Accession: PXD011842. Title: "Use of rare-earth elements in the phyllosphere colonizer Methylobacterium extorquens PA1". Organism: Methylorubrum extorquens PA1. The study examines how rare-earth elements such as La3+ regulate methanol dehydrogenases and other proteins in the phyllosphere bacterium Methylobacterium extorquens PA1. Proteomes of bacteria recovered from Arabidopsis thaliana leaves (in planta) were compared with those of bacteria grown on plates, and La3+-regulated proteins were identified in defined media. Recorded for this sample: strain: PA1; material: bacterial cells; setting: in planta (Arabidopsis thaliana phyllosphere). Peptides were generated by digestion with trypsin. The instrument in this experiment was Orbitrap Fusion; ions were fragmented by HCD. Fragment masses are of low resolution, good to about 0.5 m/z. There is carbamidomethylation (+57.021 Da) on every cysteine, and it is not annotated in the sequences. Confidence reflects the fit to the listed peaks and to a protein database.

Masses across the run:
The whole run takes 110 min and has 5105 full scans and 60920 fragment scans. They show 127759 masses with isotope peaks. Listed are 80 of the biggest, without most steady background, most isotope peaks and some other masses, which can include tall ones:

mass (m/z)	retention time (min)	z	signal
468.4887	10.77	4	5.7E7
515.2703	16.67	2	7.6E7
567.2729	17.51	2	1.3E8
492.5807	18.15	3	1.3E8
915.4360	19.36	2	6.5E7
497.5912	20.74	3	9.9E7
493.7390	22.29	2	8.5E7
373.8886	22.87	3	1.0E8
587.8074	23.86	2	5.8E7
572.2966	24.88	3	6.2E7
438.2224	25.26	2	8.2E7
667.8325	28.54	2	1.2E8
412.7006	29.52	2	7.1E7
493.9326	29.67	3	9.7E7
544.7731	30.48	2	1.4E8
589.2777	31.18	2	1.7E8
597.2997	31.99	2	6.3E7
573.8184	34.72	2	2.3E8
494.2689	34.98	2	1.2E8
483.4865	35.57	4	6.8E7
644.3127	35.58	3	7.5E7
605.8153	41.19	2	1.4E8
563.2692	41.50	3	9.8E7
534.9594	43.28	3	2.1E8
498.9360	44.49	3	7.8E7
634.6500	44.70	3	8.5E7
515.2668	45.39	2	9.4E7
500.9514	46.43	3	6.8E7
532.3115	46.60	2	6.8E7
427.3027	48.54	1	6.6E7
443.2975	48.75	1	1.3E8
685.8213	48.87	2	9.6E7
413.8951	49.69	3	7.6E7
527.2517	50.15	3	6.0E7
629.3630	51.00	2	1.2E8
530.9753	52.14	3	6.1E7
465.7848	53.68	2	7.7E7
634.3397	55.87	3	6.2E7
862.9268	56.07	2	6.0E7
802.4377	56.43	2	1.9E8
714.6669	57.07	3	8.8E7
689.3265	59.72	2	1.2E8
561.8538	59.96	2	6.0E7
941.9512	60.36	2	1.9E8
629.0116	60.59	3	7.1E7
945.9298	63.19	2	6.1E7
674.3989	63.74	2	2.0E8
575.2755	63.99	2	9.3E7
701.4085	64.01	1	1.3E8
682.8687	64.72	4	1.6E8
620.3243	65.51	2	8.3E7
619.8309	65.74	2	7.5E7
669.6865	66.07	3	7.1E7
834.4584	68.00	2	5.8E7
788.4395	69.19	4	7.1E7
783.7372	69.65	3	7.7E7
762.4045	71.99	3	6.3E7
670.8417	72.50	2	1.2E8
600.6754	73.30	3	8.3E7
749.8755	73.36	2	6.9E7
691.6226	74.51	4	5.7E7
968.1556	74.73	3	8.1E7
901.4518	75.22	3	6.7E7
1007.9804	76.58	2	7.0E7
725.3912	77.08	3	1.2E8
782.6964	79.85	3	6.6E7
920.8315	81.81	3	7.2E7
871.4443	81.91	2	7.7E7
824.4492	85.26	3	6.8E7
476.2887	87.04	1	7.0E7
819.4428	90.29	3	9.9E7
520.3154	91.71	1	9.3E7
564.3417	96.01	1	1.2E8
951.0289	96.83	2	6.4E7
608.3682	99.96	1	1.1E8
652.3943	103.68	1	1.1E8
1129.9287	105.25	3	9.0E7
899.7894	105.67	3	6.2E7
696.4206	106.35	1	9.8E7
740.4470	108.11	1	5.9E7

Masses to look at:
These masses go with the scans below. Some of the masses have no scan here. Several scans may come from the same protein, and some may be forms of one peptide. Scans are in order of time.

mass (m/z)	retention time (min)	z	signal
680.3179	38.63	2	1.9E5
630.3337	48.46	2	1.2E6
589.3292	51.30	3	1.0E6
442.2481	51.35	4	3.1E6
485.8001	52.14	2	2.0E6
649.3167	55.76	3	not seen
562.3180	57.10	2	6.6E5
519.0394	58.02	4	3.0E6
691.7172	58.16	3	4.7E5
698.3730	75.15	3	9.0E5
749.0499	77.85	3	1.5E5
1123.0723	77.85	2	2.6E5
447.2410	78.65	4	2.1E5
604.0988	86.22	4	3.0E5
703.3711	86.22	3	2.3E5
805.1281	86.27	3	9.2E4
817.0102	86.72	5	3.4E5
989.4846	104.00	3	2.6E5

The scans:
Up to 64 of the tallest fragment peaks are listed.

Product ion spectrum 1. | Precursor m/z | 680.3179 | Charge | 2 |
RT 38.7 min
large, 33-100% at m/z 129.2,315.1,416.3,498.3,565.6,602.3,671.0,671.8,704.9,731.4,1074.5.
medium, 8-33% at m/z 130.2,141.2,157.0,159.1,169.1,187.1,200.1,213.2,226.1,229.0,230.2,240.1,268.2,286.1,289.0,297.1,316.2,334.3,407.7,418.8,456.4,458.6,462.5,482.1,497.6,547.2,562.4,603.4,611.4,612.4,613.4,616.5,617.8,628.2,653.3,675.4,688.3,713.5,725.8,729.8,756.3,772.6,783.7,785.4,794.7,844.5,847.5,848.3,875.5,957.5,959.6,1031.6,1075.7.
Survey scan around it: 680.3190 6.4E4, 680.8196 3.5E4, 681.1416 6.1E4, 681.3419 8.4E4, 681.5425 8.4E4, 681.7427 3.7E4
Possible sequences:
1. EGVDDIEGETPAK (high)
Peak assignments: 129.2 is y1-H2O+; 159.1 is a2+; 169.1 is b2-H2O+; 187.1 is b2+; 200.1 is y2-H2O+; 268.2 is b3-H2O+; 286.1 is b3+; 297.1 is y3-H2O+; 315.1 is y3+; 416.3 is y4+; 602.3 is y6+; 611.4 is b6-H2O+; 671.0 is precursor-H2O++; 731.4 is y7+; 844.5 is y8+; 959.6 is y9+; 1074.5 is y10+; 1075.7 is y10+ M+1

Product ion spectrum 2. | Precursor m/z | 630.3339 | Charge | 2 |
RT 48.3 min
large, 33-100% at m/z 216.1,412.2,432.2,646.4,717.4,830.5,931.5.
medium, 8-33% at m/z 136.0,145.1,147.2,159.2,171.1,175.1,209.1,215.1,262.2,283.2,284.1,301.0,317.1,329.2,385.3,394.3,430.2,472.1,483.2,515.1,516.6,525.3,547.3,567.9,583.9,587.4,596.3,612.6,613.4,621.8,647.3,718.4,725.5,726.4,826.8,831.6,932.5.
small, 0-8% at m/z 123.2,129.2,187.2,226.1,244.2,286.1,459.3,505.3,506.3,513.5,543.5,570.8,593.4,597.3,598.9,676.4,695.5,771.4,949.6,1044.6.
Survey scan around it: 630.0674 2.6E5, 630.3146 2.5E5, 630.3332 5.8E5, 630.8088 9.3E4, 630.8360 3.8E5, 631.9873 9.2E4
Possible sequences:
1. SGAITLAVDGAER (high)
Peak assignments: 145.1 is b2+; 175.1 is y1+; 216.1 is b3+; 286.1 is y2-H2O+; 329.2 is b4+; 412.2 is b5-H2O+; 430.2 is b5+; 432.2 is y4+; 525.3 is b6-H2O+; 547.3 is y5+; 596.3 is b7-H2O+; 646.4 is y6+; 647.3 is y6+ M+1; 695.5 is b8-H2O+; 717.4 is y7+; 718.4 is y7+ M+1; 830.5 is y8+; 831.6 is y8+ M+1; 931.5 is y9+; 932.5 is y9+ M+1; 1044.6 is y10+

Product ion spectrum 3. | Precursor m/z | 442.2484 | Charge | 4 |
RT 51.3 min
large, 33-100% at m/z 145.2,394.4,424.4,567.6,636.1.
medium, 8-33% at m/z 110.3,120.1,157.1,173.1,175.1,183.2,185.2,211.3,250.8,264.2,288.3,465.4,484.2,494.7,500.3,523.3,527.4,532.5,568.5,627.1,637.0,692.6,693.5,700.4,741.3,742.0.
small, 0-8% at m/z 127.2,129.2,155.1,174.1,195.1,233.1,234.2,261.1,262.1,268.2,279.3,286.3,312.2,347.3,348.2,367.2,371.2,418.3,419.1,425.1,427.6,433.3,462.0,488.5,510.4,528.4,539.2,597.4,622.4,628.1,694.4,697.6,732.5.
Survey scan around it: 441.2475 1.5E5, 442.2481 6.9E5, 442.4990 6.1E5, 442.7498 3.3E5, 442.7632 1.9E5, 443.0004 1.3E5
Possible sequences:
1. TALPIHGSSDLFPVRR (high)
Peak assignments: 120.1 is imm(F); 145.2 is a2+; 155.1 is b2-H2O+; 157.1 is y1-H2O+; 173.1 is b2+; 175.1 is y1+; 264.2 is y4++; 268.2 is b3-H2O+; 286.3 is b3+; 394.4 is y6++; 424.4 is y11+++; 527.4 is y4+; 567.6 is y10++; 636.1 is y11++; 692.6 is y12++; 741.3 is y13++

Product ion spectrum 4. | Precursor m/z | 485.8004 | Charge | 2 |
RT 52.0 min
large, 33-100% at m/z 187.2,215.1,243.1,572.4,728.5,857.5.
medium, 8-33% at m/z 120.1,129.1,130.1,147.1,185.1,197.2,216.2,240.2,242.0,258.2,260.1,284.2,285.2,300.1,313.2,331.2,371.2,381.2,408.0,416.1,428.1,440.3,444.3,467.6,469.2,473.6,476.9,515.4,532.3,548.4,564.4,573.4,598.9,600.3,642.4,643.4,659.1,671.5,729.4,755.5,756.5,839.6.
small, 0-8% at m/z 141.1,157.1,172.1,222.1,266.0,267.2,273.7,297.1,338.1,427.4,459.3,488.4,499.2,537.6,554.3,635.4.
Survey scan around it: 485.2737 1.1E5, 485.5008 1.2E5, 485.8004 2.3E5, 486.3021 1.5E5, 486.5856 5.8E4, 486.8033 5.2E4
Possible sequences:
1. IEGVGAIALK (high)
Peak assignments: 129.1 is y1-H2O+; 147.1 is y1+; 215.1 is a2+; 243.1 is b2+; 258.2 is y5++; 260.1 is y2+; 300.1 is b3+; 313.2 is y3-H2O+; 331.2 is y3+; 371.2 is a4+; 381.2 is b4-H2O+; 427.4 is y4-NH3+; 444.3 is y4+; 476.9 is precursor-H2O++; 515.4 is y5+; 554.3 is y6-H2O+; 572.4 is y6+; 573.4 is y6+ M+1; 671.5 is y7+; 728.5 is y8+; 729.4 is y8+ M+1; 857.5 is y9+

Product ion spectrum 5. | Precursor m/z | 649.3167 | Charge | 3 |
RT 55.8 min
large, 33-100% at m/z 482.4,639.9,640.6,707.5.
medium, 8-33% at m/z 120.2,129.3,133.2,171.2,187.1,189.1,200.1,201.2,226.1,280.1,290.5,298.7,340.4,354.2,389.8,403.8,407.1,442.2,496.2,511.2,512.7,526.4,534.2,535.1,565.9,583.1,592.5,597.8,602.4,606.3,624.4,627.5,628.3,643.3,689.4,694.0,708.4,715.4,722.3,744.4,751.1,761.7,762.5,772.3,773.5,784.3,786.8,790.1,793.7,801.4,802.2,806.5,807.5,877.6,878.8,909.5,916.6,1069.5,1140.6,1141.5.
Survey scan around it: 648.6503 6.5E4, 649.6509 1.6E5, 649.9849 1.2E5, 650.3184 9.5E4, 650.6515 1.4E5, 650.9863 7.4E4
Possible sequences:
1. RPDLPQVACFDTSFHR (high)
Peak assignments: 120.2 is imm(F); 129.3 is a1+; 290.5 is b5++; 403.8 is b7++; 482.4 is b4+; 689.4 is b6-H2O+; 707.5 is b6+; 708.4 is b6+ M+1; 744.4 is b13++ or y6-H2O+; 762.5 is y6+; 806.5 is b7+; 807.5 is b7+ M+1; 877.6 is b8+; 909.5 is y7+; 1069.5 is y8+; 1140.6 is y9+

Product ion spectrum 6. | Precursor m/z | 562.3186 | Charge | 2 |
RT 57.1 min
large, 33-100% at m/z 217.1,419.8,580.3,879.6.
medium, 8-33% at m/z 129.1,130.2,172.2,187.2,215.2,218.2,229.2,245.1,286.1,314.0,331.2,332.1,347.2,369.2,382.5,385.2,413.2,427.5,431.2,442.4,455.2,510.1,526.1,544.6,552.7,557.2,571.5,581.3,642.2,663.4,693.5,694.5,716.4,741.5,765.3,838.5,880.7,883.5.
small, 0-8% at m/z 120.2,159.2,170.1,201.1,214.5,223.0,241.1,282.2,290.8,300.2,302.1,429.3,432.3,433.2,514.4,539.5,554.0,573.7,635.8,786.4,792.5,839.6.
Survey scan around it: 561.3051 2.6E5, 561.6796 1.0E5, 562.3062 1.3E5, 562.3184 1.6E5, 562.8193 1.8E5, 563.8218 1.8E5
Possible sequences:
1. MLSVIPNPPR (high)
Peak assignments: 217.1 is a2+; 245.1 is b2+; 290.8 is y5++; 332.1 is b3+; 347.2 is y6++; 369.2 is y3+; 413.2 is b4-H2O+; 431.2 is b4+; 544.6 is b5+; 580.3 is y5+; 581.3 is y5+ M+1; 693.5 is y6+; 694.5 is y6+ M+1; 792.5 is y7+; 879.6 is y8+; 880.7 is y8+ M+1

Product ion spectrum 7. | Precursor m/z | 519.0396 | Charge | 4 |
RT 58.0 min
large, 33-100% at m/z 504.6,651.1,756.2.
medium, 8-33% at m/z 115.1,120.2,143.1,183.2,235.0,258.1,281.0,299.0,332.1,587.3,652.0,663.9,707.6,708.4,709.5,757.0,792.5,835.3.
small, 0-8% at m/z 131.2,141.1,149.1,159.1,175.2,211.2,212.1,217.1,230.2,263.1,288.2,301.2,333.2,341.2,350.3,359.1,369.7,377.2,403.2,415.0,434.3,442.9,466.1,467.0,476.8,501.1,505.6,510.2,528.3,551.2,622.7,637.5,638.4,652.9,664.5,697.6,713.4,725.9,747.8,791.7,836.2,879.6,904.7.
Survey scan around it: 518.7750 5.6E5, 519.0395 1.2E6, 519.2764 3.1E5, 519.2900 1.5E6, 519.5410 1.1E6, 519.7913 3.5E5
Possible sequences:
1. AADFSAPIGALRPAGVIGHPR (high)
Peak assignments: 115.1 is a2+; 120.2 is imm(F); 143.1 is b2+; 175.2 is y1+; 230.2 is a3+; 258.1 is b3+; 466.1 is y4+; 504.6 is y15+++; 587.3 is y11++; 651.1 is y13++; 707.6 is y14++; 756.2 is y15++; 791.7 is y16++; 835.3 is y17++

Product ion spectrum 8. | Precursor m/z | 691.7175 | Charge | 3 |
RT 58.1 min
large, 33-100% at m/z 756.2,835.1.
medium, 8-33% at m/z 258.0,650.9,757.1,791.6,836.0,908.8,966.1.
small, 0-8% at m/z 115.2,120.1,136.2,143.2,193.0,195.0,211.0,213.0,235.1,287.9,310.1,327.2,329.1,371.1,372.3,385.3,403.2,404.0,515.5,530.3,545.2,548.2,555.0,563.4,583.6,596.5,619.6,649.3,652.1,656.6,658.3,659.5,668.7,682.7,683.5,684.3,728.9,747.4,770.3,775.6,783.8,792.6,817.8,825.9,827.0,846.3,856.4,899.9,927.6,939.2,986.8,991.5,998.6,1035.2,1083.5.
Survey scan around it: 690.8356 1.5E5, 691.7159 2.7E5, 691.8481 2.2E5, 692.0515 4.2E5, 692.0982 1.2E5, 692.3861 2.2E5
Same neutral mass as scan 7, in a different charge state and at about the same time. Shared peaks include that scan's b2+, b3+, y13++, y15++, y16++ and y17++.
Possible sequences:
1. AADFSAPIGALRPAGVIGHPR (high)
Peak assignments: 115.2 is a2+; 120.1 is imm(F); 143.2 is b2+; 258.0 is b3+; 563.4 is b6+; 650.9 is y13++; 756.2 is y15++; 791.6 is y16++; 835.1 is y17++; 908.8 is y18++; 966.1 is y19++

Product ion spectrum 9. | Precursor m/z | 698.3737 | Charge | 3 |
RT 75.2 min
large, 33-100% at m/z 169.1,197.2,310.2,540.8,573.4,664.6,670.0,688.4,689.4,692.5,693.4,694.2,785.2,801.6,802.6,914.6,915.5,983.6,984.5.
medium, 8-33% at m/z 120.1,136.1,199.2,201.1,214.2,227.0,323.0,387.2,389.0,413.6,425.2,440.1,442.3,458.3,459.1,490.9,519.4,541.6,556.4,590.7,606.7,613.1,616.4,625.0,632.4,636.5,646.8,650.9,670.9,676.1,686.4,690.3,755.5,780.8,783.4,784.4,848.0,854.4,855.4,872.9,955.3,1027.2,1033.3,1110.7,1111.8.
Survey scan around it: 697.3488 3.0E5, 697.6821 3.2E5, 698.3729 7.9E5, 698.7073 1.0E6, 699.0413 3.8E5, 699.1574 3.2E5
Possible sequences:
1. VVHGGADFAEPVLIDDAVLR (high)
Peak assignments: 120.1 is imm(F); 197.2 is b4++; 199.2 is b2+; 458.3 is y4+ or y8++; 540.8 is b11++; 573.4 is y5+; 590.7 is b12++; 636.5 is b7+; 646.8 is b13++; 688.4 is y6+; 689.4 is y6+ M+1; 692.5 is precursor-H2O+++; 755.5 is a8+; 783.4 is b8+; 801.6 is y7+; 802.6 is y7+ M+1; 854.4 is b9+ or b17++; 914.6 is y8+; 915.5 is y8+ M+1; 983.6 is b10+; 1110.7 is y10+

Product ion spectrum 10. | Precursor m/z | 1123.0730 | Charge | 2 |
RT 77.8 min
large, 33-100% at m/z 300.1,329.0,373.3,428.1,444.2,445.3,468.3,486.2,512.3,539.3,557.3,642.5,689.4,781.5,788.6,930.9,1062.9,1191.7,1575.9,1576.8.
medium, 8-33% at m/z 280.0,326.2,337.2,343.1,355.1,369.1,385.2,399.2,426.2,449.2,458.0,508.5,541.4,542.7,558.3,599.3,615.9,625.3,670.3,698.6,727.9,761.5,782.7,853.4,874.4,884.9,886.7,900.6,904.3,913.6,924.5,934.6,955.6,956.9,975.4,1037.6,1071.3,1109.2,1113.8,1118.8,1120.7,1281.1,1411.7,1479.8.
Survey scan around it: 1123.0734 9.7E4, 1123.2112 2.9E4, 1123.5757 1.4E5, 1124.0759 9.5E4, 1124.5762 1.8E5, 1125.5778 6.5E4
Possible sequences:
1. IEGADLAPSLSGGMSGIGSTPSLK (fairly high)
Peak assignments: 300.1 is b3+; 343.1 is a4+; 426.2 is y4-H2O+; 444.2 is y4+; 468.3 is b5-H2O+; 486.2 is b5+; 599.3 is b6+; 670.3 is b7+; 689.4 is y7+; 788.6 is y17++; 1191.7 is y13+; 1575.9 is y17+; 1576.8 is y17+ M+1

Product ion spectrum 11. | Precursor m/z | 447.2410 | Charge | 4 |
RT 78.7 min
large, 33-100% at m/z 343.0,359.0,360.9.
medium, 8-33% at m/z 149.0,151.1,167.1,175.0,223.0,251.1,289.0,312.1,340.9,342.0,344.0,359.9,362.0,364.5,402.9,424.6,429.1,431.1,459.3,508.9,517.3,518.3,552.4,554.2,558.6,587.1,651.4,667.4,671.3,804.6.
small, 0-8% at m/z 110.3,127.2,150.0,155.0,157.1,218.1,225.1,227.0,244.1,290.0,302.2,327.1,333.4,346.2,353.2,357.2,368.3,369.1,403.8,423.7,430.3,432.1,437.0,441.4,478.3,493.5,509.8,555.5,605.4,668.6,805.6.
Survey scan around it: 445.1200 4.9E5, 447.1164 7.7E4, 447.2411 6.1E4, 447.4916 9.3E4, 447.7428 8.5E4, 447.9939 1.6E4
Possible sequences:
1. CGALDPGVVLHLIEHR (high)
Peak assignments: 175.0 is y1+; 218.1 is b2+; 289.0 is b3+; 312.1 is y2+; 402.9 is y6++; 459.3 is y7++; 508.9 is y8++; 517.3 is b5+; 554.2 is y4+; 558.6 is y9++; 587.1 is y10++; 667.4 is y5+; 668.6 is y5+ M+1; 671.3 is b7+

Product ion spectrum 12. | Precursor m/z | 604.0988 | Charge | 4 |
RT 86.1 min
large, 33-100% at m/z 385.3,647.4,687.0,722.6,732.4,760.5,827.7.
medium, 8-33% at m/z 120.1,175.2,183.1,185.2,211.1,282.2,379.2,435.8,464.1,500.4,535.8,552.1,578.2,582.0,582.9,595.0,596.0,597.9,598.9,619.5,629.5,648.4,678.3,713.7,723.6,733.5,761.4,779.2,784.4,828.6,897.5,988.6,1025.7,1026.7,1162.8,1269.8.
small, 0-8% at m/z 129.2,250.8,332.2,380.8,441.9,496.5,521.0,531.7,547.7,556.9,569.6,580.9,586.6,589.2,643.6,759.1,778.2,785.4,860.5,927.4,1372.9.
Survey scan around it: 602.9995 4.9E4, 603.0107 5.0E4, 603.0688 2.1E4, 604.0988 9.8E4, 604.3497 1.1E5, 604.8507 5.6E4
Possible sequences:
1. RLETFIPLAPLHQLGNLDPIR (high)
Peak assignments: 120.1 is imm(F); 129.2 is a1+; 175.2 is y1+; 380.8 is b6++; 385.3 is y3+; 500.4 is y4+ or b4+; 552.1 is y15+++; 582.0 is y10++; 629.5 is y11-H2O++ or b5-H2O+; 647.4 is b5+; 648.4 is b5+ M+1; 687.0 is y12++; 722.6 is y13++; 759.1 is b13++; 760.5 is b6+; 761.4 is b6+ M+1; 779.2 is y14++; 784.4 is y7+; 785.4 is y7+ M+1; 827.7 is y15++; 897.5 is y8+; 1025.7 is y9+; 1162.8 is y10+; 1372.9 is y12+

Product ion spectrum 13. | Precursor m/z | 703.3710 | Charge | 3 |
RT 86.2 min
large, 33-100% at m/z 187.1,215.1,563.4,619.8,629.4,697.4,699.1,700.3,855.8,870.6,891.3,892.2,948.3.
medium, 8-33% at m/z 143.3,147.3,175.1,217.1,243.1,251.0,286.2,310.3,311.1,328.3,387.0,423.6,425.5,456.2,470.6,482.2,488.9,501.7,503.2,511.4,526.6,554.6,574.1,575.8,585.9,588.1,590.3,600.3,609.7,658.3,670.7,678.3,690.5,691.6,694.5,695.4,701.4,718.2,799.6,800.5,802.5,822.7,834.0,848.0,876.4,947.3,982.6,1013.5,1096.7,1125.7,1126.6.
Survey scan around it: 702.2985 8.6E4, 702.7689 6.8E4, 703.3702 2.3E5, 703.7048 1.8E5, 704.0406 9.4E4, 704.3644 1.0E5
Possible sequences:
1. TLLASDRPEAALAVAFFCR (high)
Peak assignments: 175.1 is y1+; 187.1 is a2+; 215.1 is b2+; 310.3 is b3-H2O+; 328.3 is b3+; 482.2 is y3+; 563.4 is y10++ or b11++; 619.8 is b12++; 629.4 is y4+; 697.4 is precursor-H2O+++; 700.3 is y5+; 701.4 is y5+ M+1; 799.6 is y6+; 855.8 is y15++; 870.6 is y7+; 891.3 is y16++; 1125.7 is y10+ or b11+

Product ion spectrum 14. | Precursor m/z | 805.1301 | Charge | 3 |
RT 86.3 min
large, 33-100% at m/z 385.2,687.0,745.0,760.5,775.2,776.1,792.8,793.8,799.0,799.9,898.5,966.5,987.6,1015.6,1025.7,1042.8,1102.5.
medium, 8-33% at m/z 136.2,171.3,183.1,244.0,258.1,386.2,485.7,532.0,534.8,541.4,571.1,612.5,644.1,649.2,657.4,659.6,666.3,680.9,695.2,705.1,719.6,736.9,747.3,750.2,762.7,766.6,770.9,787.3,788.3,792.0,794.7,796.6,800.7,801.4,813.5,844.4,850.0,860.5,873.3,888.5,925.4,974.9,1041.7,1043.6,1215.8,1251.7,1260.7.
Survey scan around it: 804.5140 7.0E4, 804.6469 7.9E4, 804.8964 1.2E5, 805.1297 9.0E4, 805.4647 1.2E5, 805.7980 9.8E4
The same neutral mass as scan 12, at another charge and at about the same time. Recurring here: that scan's b6+, y3+, y9+ and y12++.
Possible sequences:
1. RLETFIPLAPLHQLGNLDPIR (medium)
Peak assignments: 385.2 is y3+; 386.2 is y3+ M+1; 485.7 is b8++; 687.0 is y12++; 695.2 is b12++; 747.3 is b20+++ or y20-H2O+++; 750.2 is b13-H2O++; 760.5 is b6+; 844.4 is b15++; 1025.7 is y9+; 1041.7 is b9+; 1251.7 is b11+

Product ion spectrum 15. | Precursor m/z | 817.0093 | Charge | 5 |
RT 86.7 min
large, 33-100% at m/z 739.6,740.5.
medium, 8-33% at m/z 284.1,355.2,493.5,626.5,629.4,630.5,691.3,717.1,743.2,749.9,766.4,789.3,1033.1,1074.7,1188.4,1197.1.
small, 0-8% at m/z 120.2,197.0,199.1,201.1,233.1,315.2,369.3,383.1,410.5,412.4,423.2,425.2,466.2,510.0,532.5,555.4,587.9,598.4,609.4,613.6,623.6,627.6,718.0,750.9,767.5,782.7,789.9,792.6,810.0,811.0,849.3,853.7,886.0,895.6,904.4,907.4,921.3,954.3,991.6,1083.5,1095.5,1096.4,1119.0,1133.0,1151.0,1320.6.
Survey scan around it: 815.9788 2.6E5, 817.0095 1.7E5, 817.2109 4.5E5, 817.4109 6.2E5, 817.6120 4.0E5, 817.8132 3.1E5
Possible sequences:
1. EMGADERDPPFFFLKPADTVQIVPEGVTVEHPYPPR (fairly high)
Peak assignments: 120.2 is imm(F); 233.1 is a2+; 315.2 is y5++; 369.3 is y3+; 532.5 is y4+; 626.5 is y11++; 629.4 is y5+; 691.3 is y12++; 739.6 is y13++; 766.4 is y6+; 767.5 is y6+ M+1; 789.3 is b7+; 904.4 is b8+; 1095.5 is y9+; 1096.4 is y9+ M+1; 1151.0 is y21++

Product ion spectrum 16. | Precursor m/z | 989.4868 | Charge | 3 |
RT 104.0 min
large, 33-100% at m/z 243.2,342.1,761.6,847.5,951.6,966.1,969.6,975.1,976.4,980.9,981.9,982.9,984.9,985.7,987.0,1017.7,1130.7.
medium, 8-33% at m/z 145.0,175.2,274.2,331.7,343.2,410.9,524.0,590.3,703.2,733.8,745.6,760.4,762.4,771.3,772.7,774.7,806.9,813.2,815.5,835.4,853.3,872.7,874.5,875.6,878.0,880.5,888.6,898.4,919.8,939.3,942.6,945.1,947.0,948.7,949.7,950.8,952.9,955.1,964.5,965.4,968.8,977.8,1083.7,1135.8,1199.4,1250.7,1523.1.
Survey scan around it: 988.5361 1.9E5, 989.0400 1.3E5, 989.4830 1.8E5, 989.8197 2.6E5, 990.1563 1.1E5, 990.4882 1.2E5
Possible sequences:
1. GMTPAEVGHMLYYESGLLGLSGLSNDVR (fairly high)
Peak assignments: 175.2 is y1+; 274.2 is y2+; 590.3 is y5+; 703.2 is y6+; 760.4 is y7+; 847.5 is y8+; 880.5 is b9+; 942.6 is y9-H2O+; 1017.7 is y10+; 1130.7 is y11+

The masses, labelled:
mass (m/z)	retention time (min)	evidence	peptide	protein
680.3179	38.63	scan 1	EGVDDIEGETPAK	Peptidase (A0AAX3WL39)
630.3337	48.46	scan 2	SGAITLAVDGAER	Putative Fumarylacetoacetate (FAA) hydrolase (A0A2N9ANU2)
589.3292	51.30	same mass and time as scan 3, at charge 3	TALPIHGSSDLFPVRR	Putative Fumarylacetoacetate (FAA) hydrolase (A0A2N9ANU2)
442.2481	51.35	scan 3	TALPIHGSSDLFPVRR	Putative Fumarylacetoacetate (FAA) hydrolase (A0A2N9ANU2)
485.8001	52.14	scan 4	IEGVGAIALK	Putative Fumarylacetoacetate (FAA) hydrolase (A0A2N9ANU2)
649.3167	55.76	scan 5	RPDLPQVACFDTSFHR	ackA
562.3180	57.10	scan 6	MLSVIPNPPR	Putative Fumarylacetoacetate (FAA) hydrolase (A0A2N9ANU2)
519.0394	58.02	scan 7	AADFSAPIGALRPAGVIGHPR	Putative Fumarylacetoacetate (FAA) hydrolase (A0A2N9ANU2)
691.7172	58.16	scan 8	AADFSAPIGALRPAGVIGHPR	Putative Fumarylacetoacetate (FAA) hydrolase (A0A2N9ANU2)
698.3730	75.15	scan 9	VVHGGADFAEPVLIDDAVLR	ackA
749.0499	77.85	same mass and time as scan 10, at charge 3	IEGADLAPSLSGGMSGIGSTPSLK	ackA
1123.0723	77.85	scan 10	IEGADLAPSLSGGMSGIGSTPSLK	ackA
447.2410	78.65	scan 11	CGALDPGVVLHLIEHR	ackA
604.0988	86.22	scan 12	RLETFIPLAPLHQLGNLDPIR	ackA
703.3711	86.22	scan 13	TLLASDRPEAALAVAFFCR	ackA
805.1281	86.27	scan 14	RLETFIPLAPLHQLGNLDPIR (uncertain)	ackA, if the peptide is right
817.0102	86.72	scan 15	EMGADERDPPFFFLKPADTVQIVPEGVTVEHPYPPR	Putative Fumarylacetoacetate (FAA) hydrolase (A0A2N9ANU2)
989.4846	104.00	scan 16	GMTPAEVGHMLYYESGLLGLSGLSNDVR	ackA

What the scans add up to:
- Scans 2, 3, 4, 6, 7, 8 and 15: 6 peptides of Putative Fumarylacetoacetate (FAA) hydrolase (TK0001_2228, A0A2N9ANU2, Methylorubrum extorquens). These scans cover residues 1-26, 40-75, 135-168 and 220-229 of its 231 residues.
- Scans 5, 9, 10, 11, 12, 13 and 16: 7 peptides of Acetate kinase (ackA, A0AAX3WJ28, Methylorubrum extorquens). These scans cover residues 22-45, 94-134, 140-155 and 242-304 of its 400 residues. Scan 14 may belong here too.